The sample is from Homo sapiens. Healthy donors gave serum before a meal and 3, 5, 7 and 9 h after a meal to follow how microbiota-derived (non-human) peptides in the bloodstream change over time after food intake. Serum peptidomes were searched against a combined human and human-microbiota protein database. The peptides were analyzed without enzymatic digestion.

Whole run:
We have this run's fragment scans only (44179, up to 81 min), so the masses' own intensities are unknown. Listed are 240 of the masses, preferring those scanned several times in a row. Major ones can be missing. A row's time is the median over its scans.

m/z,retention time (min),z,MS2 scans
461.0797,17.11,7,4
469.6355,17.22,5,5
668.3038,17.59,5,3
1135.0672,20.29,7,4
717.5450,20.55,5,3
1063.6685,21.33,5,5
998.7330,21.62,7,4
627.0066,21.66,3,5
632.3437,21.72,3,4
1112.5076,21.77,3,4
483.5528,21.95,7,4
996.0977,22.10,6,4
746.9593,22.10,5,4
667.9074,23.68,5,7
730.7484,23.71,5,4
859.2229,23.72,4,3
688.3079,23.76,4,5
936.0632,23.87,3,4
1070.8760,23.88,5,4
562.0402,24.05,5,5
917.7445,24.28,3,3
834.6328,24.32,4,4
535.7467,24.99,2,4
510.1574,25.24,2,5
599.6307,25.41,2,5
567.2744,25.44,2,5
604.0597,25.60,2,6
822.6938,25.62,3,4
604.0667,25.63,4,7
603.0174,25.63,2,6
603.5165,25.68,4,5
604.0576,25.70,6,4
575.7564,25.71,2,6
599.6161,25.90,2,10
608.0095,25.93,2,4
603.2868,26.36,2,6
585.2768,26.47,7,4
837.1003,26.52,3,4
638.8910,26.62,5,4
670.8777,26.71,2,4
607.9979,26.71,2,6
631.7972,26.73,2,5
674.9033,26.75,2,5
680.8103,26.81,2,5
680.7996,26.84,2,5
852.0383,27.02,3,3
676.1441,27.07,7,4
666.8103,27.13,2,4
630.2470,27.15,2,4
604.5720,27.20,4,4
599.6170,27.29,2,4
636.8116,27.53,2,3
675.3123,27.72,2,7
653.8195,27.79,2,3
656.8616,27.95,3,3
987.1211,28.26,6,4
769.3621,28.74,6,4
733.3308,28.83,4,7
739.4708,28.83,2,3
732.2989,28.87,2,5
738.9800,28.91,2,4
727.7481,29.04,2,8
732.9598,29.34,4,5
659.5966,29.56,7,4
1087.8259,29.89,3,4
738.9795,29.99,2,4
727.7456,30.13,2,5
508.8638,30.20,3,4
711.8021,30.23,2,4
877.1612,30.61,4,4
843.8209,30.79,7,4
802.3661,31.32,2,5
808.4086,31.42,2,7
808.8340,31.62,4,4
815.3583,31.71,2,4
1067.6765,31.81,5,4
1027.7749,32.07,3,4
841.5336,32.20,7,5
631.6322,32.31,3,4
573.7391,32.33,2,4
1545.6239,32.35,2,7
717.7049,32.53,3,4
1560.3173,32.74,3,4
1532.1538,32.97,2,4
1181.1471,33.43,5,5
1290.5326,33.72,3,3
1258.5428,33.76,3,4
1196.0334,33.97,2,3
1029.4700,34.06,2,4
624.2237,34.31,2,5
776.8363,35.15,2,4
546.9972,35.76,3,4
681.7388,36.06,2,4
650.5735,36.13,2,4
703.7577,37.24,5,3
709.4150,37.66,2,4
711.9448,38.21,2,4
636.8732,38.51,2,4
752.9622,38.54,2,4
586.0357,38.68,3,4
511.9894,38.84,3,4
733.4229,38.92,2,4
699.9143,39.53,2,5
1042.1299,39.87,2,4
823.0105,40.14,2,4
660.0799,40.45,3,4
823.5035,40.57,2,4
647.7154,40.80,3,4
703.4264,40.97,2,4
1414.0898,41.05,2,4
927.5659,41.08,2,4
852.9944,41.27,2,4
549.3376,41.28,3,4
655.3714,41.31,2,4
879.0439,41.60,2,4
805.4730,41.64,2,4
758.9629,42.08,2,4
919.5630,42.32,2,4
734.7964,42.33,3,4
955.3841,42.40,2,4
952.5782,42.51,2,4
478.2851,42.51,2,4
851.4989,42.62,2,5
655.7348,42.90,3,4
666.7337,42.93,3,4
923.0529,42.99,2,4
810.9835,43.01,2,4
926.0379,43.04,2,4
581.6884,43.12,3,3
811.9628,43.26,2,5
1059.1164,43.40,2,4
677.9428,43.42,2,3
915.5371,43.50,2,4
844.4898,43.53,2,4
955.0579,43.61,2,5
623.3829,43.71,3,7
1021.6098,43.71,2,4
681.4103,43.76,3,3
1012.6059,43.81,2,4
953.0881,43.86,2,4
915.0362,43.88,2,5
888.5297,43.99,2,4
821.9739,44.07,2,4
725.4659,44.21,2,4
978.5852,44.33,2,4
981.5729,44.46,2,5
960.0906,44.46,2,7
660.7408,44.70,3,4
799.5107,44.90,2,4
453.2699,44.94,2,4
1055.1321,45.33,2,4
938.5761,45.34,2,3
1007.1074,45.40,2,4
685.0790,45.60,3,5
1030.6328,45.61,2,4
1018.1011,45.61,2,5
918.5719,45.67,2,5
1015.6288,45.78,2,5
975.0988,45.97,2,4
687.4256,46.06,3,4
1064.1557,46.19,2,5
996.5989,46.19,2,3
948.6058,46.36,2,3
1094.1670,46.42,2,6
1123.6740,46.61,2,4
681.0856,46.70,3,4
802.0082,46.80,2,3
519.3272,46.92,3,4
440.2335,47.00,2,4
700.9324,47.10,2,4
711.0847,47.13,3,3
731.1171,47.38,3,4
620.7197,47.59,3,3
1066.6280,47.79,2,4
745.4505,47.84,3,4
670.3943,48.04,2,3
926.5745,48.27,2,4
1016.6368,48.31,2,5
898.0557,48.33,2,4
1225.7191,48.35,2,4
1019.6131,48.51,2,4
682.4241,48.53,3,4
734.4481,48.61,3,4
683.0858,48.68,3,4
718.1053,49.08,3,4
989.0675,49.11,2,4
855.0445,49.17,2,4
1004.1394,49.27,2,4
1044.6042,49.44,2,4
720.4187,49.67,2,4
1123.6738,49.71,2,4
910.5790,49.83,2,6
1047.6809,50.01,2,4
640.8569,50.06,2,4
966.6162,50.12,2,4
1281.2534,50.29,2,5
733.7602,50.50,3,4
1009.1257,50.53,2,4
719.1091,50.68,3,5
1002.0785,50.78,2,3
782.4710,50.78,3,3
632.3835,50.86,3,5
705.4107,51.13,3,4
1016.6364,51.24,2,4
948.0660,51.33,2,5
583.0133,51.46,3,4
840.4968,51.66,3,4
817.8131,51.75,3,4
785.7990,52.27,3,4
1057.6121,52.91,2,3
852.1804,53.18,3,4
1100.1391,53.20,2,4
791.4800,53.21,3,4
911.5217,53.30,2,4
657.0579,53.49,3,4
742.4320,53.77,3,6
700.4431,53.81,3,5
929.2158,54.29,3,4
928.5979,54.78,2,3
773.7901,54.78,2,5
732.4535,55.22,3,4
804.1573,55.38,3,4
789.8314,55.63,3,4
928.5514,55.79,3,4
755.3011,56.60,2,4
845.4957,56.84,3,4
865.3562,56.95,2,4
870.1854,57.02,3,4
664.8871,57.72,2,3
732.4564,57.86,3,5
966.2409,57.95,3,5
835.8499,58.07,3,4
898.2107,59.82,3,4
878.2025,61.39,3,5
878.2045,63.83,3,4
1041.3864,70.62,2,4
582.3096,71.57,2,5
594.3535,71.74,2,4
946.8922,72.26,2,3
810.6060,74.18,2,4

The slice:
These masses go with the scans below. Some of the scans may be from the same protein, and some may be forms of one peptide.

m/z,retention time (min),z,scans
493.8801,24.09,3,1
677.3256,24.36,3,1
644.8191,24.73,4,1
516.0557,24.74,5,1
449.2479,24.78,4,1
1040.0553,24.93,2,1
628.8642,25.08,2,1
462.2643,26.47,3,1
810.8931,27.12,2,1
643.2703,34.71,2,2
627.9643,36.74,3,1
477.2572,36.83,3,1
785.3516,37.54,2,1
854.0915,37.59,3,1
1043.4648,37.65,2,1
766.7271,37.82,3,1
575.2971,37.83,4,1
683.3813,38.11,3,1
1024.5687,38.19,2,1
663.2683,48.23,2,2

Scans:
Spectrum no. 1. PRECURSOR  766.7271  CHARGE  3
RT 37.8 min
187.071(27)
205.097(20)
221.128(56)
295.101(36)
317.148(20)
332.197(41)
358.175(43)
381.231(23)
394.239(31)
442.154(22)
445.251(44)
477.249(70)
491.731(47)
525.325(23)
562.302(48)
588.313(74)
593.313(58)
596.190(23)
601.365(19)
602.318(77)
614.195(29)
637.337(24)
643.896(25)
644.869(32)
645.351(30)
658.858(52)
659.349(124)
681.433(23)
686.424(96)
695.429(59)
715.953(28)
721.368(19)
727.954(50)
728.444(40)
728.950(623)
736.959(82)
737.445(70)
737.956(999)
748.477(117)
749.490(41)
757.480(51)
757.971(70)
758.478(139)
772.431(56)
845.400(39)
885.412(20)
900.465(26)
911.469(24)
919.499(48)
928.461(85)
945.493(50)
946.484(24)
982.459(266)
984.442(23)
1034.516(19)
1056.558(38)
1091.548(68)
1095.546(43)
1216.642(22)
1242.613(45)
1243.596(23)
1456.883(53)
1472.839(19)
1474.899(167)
Top hit: [-17.0265]-QIRQQQYKFLPSELRDEH (90%)
Source protein: Talin-1 (TLN1, Q9Y490)
Fragment assignments: 381.231: b3; 491.731: y8++; 593.313: b9-H2O++; 602.318: b9++; 637.337: b5; 658.858: b10++; 885.412: y7; 900.465: a7; 928.461: b7; 982.459: y8; 1056.558: b8; 1095.546: y9; 1242.613: y10

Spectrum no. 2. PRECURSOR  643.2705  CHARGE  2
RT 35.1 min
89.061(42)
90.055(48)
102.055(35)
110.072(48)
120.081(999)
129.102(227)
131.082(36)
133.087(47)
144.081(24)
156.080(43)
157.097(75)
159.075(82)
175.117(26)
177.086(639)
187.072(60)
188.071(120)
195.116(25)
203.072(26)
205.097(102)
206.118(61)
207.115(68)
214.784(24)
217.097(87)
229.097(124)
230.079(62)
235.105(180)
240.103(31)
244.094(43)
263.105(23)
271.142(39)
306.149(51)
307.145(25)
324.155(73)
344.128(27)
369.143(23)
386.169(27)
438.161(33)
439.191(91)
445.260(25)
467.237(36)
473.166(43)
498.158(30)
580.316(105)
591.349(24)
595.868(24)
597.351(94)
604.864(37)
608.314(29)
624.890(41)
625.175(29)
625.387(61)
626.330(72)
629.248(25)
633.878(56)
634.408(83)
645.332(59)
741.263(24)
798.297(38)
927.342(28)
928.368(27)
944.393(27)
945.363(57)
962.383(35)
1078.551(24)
Top hit: GVNDNEEGFFSA (99%)
Source protein: Fibrinogen beta chain (FGB, P02675)
Fragment assignments: 90.055: y1; 102.055: E immonium; 120.081: F immonium; 129.102: a2; 157.097: b2; 159.075: y2-H2O; 177.086: y2; 187.072: internal EG; 205.097: internal GF; 230.079: internal ND; 244.094: internal NE; 271.142: b3; 306.149: y3-H2O; 324.155: y3; 369.143: b4-NH3; 386.169: b4; 629.248: b6; 741.263: b7-NH3; 798.297: b8-NH3; 945.363: b9-NH3; 962.383: b9

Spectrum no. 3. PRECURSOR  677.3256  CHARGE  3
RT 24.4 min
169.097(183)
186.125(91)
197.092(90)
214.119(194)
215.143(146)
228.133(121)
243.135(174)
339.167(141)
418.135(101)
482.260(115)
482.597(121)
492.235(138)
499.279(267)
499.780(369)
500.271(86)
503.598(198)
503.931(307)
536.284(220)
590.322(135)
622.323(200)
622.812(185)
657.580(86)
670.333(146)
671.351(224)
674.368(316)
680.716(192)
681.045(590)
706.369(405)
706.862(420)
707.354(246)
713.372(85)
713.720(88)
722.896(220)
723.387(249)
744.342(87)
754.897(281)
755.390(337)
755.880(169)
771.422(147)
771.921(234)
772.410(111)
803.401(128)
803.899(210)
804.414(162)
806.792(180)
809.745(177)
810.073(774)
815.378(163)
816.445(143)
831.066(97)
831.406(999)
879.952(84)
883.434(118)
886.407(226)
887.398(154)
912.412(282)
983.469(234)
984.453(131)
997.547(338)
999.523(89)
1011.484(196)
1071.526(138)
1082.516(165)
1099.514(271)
Top hit: AGVEMAGQAPSQEDRAQVVS (60%)
Source protein: Talin-1 (TLN1, Q9Y490), if the peptide is right
Fragment assignments: 228.133: b3; 339.167: b4-H2O; 744.342: b8; 815.378: b9; 912.412: b10

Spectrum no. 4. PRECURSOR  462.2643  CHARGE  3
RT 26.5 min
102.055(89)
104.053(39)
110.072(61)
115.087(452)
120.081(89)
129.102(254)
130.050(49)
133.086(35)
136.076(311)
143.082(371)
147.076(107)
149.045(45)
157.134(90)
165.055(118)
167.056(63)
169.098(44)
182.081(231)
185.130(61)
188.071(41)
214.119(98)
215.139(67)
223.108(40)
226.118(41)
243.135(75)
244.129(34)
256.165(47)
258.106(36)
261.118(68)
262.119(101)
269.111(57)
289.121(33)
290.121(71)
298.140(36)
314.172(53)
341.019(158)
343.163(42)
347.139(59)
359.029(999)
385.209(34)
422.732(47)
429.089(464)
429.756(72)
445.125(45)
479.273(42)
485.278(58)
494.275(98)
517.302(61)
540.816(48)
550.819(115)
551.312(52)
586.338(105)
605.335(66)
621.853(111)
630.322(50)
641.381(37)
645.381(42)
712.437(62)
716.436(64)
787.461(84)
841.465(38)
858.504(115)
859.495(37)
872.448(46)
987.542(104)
Top hit: AAAAIEAAAKKLEQ (99%)
Source protein: Talin-1 (TLN1, Q9Y490)
Fragment assignments: 102.055: E immonium; 115.087: a2; 130.050: y1-NH3; 143.082: b2; 147.076: y1; 214.119: b3; 256.165: internal AAI; 258.106: y2-H2O; 314.172: internal AIE; 343.163: internal EAAA; 385.209: internal AAIE; 429.756: y8++; 485.278: y9-H2O++; 494.275: y9++; 517.302: y4; 550.819: y10++; 586.338: y11++; 621.853: y12++; 645.381: y5; 716.436: y6; 787.461: y7; 841.465: y8-NH3; 858.504: y8; 987.542: y9

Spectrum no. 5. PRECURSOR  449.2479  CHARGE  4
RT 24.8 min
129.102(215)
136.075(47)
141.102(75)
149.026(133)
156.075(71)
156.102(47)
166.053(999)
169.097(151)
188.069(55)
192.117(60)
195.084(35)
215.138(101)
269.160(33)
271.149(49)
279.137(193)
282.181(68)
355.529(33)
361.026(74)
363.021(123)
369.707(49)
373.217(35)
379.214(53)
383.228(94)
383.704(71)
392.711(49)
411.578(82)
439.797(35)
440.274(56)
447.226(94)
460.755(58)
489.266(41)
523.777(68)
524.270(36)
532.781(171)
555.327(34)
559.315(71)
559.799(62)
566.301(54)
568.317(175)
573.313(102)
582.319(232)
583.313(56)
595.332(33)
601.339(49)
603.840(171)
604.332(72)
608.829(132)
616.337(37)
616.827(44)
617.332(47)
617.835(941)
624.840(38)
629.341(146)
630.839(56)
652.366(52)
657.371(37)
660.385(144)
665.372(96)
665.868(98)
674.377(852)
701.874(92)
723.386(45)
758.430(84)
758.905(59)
Top hit: NRVGKVEHGSVALPAIM[+15.9949] (99%)
Source protein: Talin-1 (TLN1, Q9Y490)
Fragment assignments: 141.102: internal PA-CO; 166.053: y1; 169.097: internal PA; 215.138: y2-CH4SO; 271.149: b2; 279.137: y2; 282.181: internal ALP; 383.228: y4-CH4SO; 447.226: y4; 460.755: b8++; 489.266: b9++; 523.777: b10-H2O++; 524.270: b10-NH3++; 532.781: b10++; 573.313: b11-H2O++; 582.319: b11++; 608.829: b12-H2O++; 617.835: b12++; 665.372: b13-H2O++; 665.868: b13-NH3++; 674.377: b13++

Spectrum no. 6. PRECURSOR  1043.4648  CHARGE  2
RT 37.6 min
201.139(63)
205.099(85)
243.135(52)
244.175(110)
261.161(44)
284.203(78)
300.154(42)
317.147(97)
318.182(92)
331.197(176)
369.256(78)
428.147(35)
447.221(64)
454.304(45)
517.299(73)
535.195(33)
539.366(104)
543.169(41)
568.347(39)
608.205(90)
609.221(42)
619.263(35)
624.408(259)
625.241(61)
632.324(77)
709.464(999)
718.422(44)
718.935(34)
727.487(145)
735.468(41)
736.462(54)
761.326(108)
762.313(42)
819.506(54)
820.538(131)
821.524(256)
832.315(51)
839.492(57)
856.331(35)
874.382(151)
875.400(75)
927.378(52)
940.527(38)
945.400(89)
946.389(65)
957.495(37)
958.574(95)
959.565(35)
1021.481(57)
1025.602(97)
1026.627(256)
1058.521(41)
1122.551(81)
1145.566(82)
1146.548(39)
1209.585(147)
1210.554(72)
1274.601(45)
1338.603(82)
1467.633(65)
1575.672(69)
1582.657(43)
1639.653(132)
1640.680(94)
Top hit: FGLEGDEESTM[+15.9949]LEDSVSPK (99%)
Source protein: Talin-1 (TLN1, Q9Y490)
Fragment assignments: 205.099: b2; 318.182: b3; 331.197: y3; 447.221: b4; 517.299: y5; 619.263: b6; 632.324: y6; 946.389: b9-H2O; 1021.481: y9; 1122.551: y10; 1145.566: y11-CH4SO; 1209.585: y11; 1274.601: y12-CH4SO; 1338.603: y12; 1467.633: y13; 1582.657: y14

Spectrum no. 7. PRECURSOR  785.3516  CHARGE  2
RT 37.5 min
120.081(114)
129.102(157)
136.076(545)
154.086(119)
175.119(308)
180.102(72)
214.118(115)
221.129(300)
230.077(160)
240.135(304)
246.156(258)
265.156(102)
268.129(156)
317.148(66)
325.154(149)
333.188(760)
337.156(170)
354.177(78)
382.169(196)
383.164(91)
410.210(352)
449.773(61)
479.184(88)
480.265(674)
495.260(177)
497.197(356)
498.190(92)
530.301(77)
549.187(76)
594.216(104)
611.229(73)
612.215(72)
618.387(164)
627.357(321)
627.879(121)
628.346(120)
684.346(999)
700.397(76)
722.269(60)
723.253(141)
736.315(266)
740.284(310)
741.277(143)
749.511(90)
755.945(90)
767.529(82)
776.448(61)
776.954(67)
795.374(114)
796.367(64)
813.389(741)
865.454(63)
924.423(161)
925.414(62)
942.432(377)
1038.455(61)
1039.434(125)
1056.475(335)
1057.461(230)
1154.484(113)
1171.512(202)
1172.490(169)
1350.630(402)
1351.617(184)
Top hit: QGVNDNEEGFFSAR (99%)
Source protein: Fibrinogen beta chain (FGB, P02675)
Fragment assignments: 120.081: F immonium; 175.119: y1; 214.118: internal VN; 230.077: internal ND; 246.156: y2; 268.129: b3-NH3; 333.188: y3; 382.169: b4-NH3; 497.197: b5-NH3; 684.346: y6; 740.284: b7-NH3; 795.374: y7-H2O; 796.367: y7-NH3; 813.389: y7; 924.423: y8-H2O; 925.414: y8-NH3; 942.432: y8; 1038.455: y9-H2O; 1056.475: y9; 1154.484: y10-NH3; 1171.512: y10

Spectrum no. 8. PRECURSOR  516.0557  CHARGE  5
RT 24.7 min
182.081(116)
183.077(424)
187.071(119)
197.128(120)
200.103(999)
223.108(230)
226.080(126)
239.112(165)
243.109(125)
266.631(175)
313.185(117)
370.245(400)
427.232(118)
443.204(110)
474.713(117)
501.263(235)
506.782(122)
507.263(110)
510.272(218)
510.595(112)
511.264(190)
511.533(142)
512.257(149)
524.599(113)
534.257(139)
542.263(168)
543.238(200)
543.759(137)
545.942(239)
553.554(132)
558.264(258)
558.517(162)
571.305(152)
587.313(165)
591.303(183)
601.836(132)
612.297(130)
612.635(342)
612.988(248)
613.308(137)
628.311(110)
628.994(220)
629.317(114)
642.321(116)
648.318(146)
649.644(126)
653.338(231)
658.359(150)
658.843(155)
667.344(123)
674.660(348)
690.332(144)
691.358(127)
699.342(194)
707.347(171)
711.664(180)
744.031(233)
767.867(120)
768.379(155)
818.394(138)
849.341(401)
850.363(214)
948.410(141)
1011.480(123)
Top hit: AQINQGESITHALKHVSDDM[+15.9949]KTH (98%)
Source protein: Adenylyl cyclase-associated protein 1 (CAP1, Q01518)
Fragment assignments: 183.077: b2-NH3; 200.103: b2; 239.112: y2-H2O; 266.631: y4++; 313.185: b3; 427.232: b4; 474.713: y8++; 512.257: y13+++; 543.238: y9++; 545.942: y14+++; 612.635: y16+++; 667.344: y12-CH4SO++; 674.660: y18+++; 690.332: y12-H2O++; 699.342: y12++; 767.867: y13++; 818.394: y14++; 849.341: y7; 948.410: y8; 1011.480: y18++

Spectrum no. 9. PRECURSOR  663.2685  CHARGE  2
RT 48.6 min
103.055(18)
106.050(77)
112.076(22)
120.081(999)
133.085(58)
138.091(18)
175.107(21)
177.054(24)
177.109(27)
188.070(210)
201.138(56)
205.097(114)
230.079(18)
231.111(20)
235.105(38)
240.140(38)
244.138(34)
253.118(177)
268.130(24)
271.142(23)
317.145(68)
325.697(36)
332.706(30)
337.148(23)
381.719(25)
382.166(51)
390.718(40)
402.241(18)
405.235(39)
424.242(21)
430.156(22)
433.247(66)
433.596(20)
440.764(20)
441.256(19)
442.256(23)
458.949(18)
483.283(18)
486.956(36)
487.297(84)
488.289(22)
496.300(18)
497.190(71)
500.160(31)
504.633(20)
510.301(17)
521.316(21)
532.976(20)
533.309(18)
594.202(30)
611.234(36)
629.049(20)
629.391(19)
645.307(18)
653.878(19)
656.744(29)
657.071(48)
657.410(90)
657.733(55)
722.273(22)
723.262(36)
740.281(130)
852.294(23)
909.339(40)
Top hit: [-17.0265]-QGVNDNEEGFFS (99%)
Source protein: Fibrinogen beta chain (FGB, P02675)
Fragment assignments: 106.050: y1; 120.081: F immonium; 205.097: internal GF; 235.105: y2-H2O; 253.118: y2; 268.130: b3; 382.166: b4; 430.156: internal NEEG; 497.190: b5; 611.234: b6; 722.273: b7-H2O; 723.262: b7-NH3; 740.281: b7; 852.294: b8-NH3; 909.339: b9-NH3

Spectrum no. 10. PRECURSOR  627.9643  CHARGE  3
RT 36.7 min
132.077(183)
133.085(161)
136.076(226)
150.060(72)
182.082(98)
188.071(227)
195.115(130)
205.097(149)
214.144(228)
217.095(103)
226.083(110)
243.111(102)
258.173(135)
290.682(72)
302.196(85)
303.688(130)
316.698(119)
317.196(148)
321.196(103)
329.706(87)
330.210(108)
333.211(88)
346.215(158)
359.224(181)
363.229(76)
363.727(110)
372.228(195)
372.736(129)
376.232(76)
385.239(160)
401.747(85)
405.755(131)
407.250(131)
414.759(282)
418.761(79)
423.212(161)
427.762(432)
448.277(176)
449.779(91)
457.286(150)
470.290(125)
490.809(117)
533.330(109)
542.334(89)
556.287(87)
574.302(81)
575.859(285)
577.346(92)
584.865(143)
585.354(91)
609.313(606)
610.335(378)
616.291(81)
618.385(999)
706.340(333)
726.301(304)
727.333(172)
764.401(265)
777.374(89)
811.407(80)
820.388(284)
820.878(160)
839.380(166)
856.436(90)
Top hit: NQGESITHALKHVSDDM (60%)
Source protein: Adenylyl cyclase-associated protein 1 (CAP1, Q01518), if the peptide is right
Fragment assignments: 150.060: y1; 226.083: b2-NH3; 243.111: b2; 820.388: y15++

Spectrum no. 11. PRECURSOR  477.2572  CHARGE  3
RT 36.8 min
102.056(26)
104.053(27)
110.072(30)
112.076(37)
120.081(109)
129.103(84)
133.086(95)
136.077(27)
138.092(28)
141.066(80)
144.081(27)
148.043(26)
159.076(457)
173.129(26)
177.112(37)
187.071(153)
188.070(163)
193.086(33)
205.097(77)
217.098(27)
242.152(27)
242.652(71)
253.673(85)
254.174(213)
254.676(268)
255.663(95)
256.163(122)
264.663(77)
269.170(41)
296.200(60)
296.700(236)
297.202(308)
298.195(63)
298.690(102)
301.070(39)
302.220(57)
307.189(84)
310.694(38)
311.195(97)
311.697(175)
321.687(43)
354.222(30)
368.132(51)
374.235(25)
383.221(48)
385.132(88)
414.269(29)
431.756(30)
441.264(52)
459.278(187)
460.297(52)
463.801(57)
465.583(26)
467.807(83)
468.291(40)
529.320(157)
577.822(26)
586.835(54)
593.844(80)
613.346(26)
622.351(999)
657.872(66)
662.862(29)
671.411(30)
Top hit: DAGEMVRQARILA (99%)
Source protein: Talin-1 (TLN1, Q9Y490)
Fragment assignments: 102.056: E immonium; 104.053: M immonium; 159.076: a2; 187.071: b2; 414.269: y7++; 463.801: y8++; 529.320: y9++; 593.844: y10++; 613.346: y11-H2O++; 622.351: y11++; 657.872: y12++; 671.411: y6

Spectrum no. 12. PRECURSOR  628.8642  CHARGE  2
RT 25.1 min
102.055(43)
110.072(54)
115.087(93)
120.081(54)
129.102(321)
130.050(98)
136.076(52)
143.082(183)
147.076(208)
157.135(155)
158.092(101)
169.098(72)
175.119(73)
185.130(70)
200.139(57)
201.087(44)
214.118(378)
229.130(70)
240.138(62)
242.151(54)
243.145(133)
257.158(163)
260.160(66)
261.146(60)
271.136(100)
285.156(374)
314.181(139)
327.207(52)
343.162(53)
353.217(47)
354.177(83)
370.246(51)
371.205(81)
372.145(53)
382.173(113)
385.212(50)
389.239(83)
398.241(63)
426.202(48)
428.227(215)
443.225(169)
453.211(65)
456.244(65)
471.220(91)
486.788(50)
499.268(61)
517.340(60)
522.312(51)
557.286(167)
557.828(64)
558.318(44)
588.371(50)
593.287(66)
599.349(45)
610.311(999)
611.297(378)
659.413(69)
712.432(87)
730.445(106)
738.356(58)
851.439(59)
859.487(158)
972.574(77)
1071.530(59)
Compared with scan 4, this peptide measures about 128.06 Da lighter. Shared peaks include scan 4's b2 and b3. Shifted by that mass: scan 4's y4 to 389.239 (y3 here), y6 to 588.371 (y5 here), y7 to 659.413 (y6 here), y8 to 730.445 (y7 here), y9 to 859.487 (y8 here).
Top hit: AAAAIEAAAKKLE (99%)
Source protein: Talin-1 (TLN1, Q9Y490)
Fragment assignments: 102.055: E immonium; 115.087: a2; 130.050: y1-H2O; 143.082: b2; 214.118: b3; 261.146: y2; 285.156: b4; 343.162: internal EAAA; 370.246: a5; 385.212: internal AAIE; 389.239: y3; 398.241: b5; 486.788: y9++; 517.340: y4; 522.312: y10++; 557.828: y11++; 588.371: y5; 659.413: y6; 712.432: y7-H2O; 730.445: y7; 859.487: y8; 972.574: y9

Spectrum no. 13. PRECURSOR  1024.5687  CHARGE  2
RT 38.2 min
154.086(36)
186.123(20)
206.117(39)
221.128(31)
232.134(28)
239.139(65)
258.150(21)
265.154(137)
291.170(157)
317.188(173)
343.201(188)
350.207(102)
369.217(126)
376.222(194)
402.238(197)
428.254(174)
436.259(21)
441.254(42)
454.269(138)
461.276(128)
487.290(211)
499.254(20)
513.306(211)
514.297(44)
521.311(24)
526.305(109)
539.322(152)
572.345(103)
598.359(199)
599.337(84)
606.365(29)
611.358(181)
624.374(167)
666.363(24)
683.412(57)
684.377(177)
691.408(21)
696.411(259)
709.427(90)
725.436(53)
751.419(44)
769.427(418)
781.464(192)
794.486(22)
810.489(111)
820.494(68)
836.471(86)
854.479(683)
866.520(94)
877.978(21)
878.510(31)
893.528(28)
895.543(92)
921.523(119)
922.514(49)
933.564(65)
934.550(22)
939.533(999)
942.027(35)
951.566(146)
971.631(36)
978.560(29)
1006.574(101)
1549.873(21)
Top hit: [+42.0106]-AEGKAGGAAGLFAKQVQKKF (60%)
Source protein: Bridging integrator 2 (BIN2, Q9UBW5), if the peptide is right
Fragment assignments: 499.254: b5; 877.978: b18++; 942.027: b19++; 1549.873: y15

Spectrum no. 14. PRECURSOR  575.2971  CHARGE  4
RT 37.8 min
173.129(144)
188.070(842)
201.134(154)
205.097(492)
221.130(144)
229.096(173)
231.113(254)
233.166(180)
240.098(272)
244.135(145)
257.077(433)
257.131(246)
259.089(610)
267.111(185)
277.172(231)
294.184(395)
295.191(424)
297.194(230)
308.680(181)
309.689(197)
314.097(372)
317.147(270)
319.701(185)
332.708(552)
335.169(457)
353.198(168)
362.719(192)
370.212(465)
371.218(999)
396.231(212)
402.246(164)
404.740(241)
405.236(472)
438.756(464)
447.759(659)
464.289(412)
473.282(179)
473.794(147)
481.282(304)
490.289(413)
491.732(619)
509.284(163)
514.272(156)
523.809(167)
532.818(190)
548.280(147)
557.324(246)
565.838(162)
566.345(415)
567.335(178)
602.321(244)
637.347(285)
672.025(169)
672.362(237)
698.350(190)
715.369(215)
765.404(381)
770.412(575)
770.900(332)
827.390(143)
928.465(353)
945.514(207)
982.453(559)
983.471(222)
Same neutral mass as scan 1, at another charge and at about the same time. Recurring here: that scan's b5, b7, b9++, y8 and y8++.
Top hit: [-17.0265]-QIRQQQYKFLPSELRDEH (90%)
Source protein: Talin-1 (TLN1, Q9Y490)
Fragment assignments: 267.111: y2-H2O; 335.169: y5++; 491.732: y8++; 509.284: b4; 548.280: y9++; 602.321: b9++; 637.347: b5; 672.025: b16+++; 672.362: b16+++ isotope; 765.404: b6; 928.465: b7; 982.453: y8

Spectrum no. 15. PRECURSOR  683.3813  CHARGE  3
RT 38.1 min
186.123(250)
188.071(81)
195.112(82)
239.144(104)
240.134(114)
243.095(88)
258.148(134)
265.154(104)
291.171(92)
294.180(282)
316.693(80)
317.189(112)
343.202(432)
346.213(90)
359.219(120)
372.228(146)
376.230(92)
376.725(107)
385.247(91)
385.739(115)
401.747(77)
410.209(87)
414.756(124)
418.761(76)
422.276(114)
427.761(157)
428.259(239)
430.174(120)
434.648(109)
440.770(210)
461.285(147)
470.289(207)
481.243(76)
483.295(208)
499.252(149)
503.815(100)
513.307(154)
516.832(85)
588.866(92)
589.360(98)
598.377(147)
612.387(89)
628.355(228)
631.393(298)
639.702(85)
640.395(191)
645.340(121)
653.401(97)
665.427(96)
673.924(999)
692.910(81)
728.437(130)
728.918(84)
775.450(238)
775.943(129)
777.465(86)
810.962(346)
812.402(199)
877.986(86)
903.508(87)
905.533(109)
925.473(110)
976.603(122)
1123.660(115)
Top hit: [+42.0106]-AEGKAGGAAGLFAKQVQKKF (90%)
Source protein: Bridging integrator 2 (BIN2, Q9UBW5)
Fragment assignments: 243.095: b2; 294.180: y2; 316.693: y5-NH3++; 410.209: b4-H2O; 422.276: y3; 481.243: b5-H2O; 499.252: b5; 775.450: y15++; 777.465: y6; 810.962: y16++; 812.402: b10; 877.986: b18++; 903.508: y18++; 925.473: b11; 976.603: y8; 1123.660: y9

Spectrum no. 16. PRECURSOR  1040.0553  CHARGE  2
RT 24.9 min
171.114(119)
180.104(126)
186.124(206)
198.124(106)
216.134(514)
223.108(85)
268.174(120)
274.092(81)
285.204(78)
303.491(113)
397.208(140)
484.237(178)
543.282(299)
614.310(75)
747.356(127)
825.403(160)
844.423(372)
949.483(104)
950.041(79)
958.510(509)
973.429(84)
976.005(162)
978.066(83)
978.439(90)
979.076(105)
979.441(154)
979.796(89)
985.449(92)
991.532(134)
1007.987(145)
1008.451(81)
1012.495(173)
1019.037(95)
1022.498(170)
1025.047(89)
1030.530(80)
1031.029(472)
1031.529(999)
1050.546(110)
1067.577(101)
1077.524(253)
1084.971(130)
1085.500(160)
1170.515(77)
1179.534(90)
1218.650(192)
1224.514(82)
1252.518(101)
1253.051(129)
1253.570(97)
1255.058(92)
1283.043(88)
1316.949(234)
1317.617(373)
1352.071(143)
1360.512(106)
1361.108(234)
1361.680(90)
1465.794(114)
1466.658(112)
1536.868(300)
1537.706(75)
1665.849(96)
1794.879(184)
Top hit: KREEAPSLRPAPPPISGGGY (90%)
Source protein: Fibrinogen beta chain (FGB, P02675)
Fragment assignments: 268.174: b2-NH3; 285.204: b2; 397.208: b3-NH3; 543.282: b4; 614.310: b5; 747.356: y8; 844.423: y9; 976.005: y19++; 1012.495: y11; 1031.029: precursor-H2O++; 1031.529: precursor-NH3++; 1050.546: b9-NH3; 1067.577: b9; 1218.650: b11-NH3; 1465.794: y15; 1665.849: y17; 1794.879: y18

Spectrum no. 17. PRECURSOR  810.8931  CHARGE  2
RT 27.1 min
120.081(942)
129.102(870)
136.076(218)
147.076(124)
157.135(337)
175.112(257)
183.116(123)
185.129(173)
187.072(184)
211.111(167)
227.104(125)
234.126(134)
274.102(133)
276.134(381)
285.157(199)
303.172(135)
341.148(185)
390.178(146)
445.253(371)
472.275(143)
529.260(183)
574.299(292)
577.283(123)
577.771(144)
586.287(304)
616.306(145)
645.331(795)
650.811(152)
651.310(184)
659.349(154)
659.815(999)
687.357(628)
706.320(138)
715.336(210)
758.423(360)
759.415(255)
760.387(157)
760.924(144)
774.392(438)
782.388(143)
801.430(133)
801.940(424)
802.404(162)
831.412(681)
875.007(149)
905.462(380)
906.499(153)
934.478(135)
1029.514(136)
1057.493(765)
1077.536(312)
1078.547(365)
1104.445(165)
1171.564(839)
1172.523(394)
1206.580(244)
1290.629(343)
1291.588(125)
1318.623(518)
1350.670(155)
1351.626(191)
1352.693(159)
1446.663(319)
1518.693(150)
Top hit: AIMRSGASGPENFQVG (99%)
Source protein: Talin-1 (TLN1, Q9Y490)
Fragment assignments: 120.081: F immonium; 157.135: a2; 185.129: b2; 227.104: internal PE; 276.134: internal FQ; 285.157: y3-H2O; 303.172: y3; 341.148: internal PEN; 390.178: internal NFQ; 472.275: b4; 529.260: b11++; 577.283: b12-H2O++; 577.771: b12-NH3++; 586.287: b12++; 650.811: b13-H2O++; 651.310: b13-NH3++; 659.815: b13++; 687.357: b7; 715.336: b14-NH3++; 774.392: b8; 831.412: b9; 1029.514: a11; 1057.493: b11; 1171.564: b12; 1290.629: a13; 1318.623: b13; 1446.663: b14

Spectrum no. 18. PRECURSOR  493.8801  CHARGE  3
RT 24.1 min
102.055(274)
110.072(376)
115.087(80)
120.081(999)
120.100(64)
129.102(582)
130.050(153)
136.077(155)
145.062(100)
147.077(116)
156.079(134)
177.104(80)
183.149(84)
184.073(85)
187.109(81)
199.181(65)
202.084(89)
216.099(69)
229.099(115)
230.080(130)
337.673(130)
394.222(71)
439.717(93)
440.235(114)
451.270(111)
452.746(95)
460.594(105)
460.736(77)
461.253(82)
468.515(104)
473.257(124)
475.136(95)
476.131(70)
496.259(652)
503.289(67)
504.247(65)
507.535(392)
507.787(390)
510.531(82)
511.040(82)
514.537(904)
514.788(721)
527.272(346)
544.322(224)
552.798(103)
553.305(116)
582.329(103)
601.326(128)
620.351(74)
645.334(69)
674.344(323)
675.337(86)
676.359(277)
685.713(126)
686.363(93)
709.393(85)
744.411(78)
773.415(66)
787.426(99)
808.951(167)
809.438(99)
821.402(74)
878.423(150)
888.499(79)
Top hit: NDNEEGFFSARGH (99%)
Source protein: Fibrinogen beta chain (FGB, P02675)
Fragment assignments: 102.055: E immonium; 110.072: H immonium; 120.081: F immonium; 156.079: y1; 202.084: a2; 230.080: b2; 337.673: y6++; 439.717: y8++; 440.235: y4; 504.247: y9++; 527.272: y5; 674.344: y6; 821.402: y7; 878.423: y8

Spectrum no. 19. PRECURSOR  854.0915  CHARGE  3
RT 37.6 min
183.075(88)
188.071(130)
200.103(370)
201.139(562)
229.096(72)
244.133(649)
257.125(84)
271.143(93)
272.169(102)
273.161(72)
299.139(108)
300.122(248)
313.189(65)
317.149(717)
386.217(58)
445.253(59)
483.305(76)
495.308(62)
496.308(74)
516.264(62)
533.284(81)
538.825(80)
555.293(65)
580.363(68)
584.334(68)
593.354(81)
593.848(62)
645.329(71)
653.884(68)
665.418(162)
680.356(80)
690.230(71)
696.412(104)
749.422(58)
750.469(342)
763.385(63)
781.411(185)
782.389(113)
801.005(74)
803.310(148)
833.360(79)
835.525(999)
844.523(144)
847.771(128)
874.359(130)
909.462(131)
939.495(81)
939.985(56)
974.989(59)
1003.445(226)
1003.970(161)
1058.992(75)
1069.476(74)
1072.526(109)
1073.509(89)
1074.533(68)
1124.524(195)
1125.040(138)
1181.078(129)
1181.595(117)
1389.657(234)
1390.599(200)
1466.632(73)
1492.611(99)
Compared with scan 8, the neutral mass is about 15.99 Da lighter. Shared peaks include that scan's b2 and b3. Shifted by that mass: that scan's y7 to 833.360.
Top hit: AQINQGESITHALKHVSDDMKTH (90%)
Source protein: Adenylyl cyclase-associated protein 1 (CAP1, Q01518)
Fragment assignments: 183.075: b2-NH3; 200.103: b2; 257.125: y2; 313.189: b3; 516.264: y4; 555.293: b5; 833.360: y7; 974.989: y17++; 1058.992: y19-NH3++; 1069.476: y9; 1124.524: y20++; 1181.078: y21++

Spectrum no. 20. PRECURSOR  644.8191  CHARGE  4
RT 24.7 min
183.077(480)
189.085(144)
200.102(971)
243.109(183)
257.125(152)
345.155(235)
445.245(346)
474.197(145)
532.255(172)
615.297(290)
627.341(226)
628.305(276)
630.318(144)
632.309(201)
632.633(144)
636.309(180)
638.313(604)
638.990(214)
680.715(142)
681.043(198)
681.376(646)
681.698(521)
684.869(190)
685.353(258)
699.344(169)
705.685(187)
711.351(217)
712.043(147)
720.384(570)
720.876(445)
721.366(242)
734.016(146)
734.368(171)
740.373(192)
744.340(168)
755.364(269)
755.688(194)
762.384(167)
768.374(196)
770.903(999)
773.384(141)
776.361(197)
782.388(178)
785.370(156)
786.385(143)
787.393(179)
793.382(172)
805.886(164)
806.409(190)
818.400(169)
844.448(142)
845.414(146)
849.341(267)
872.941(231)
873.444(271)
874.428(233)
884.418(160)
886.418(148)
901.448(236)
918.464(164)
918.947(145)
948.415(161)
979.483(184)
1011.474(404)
The same neutral mass as scan 8, at another charge and at about the same time. Recurring here: scan 8's b2, y7, y8, y12++ and y14++.
Top hit: AQINQGESITHALKHVSDDM[+15.9949]KTH (90%)
Source protein: Adenylyl cyclase-associated protein 1 (CAP1, Q01518)
Fragment assignments: 183.077: b2-NH3; 200.102: b2; 257.125: y2; 532.255: y4; 699.344: y12++; 755.364: y20+++; 806.409: b15-NH3++; 818.400: y14++; 849.341: y7; 918.464: y16++; 948.415: y8

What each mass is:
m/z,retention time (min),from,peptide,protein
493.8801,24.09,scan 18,NDNEEGFFSARGH,FGB
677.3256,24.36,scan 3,AGVEMAGQAPSQEDRAQVVS (uncertain),"TLN1, if the peptide is right"
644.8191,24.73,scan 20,AQINQGESITHALKHVSDDM[+15.9949]KTH,CAP1
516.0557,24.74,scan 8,AQINQGESITHALKHVSDDM[+15.9949]KTH,CAP1
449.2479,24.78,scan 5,NRVGKVEHGSVALPAIM[+15.9949],TLN1
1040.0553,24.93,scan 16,KREEAPSLRPAPPPISGGGY,FGB
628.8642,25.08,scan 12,AAAAIEAAAKKLE,TLN1
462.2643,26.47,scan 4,AAAAIEAAAKKLEQ,TLN1
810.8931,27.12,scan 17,AIMRSGASGPENFQVG,TLN1
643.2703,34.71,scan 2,GVNDNEEGFFSA,FGB
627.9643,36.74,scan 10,NQGESITHALKHVSDDM (uncertain),"CAP1, if the peptide is right"
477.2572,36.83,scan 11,DAGEMVRQARILA,TLN1
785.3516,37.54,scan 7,QGVNDNEEGFFSAR,FGB
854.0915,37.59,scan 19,AQINQGESITHALKHVSDDMKTH,CAP1
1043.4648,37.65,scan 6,FGLEGDEESTM[+15.9949]LEDSVSPK,TLN1
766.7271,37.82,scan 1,[-17.0265]-QIRQQQYKFLPSELRDEH,TLN1
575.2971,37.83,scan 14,[-17.0265]-QIRQQQYKFLPSELRDEH,TLN1
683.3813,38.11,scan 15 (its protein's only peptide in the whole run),[+42.0106]-AEGKAGGAAGLFAKQVQKKF,BIN2 (rests on one peptide)
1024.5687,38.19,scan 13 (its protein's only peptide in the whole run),[+42.0106]-AEGKAGGAAGLFAKQVQKKF (uncertain),"BIN2, if the peptide is right (rests on one peptide)"
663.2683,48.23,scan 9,[-17.0265]-QGVNDNEEGFFS,FGB

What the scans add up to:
- Scans 1, 4, 5, 6, 11, 12, 14 and 17: 7 peptides of Talin-1 (TLN1, Q9Y490). These scans cover residues 409-427, 437-466, 818-830, 2312-2325 and 2524-2541 of its 2541 residues. Scan 3 may belong here too.
- Scans 2, 7, 9, 16 and 18: 5 peptides of Fibrinogen beta chain (FGB, P02675). These scans cover residues 31-46 and 52-71 of its 491 residues.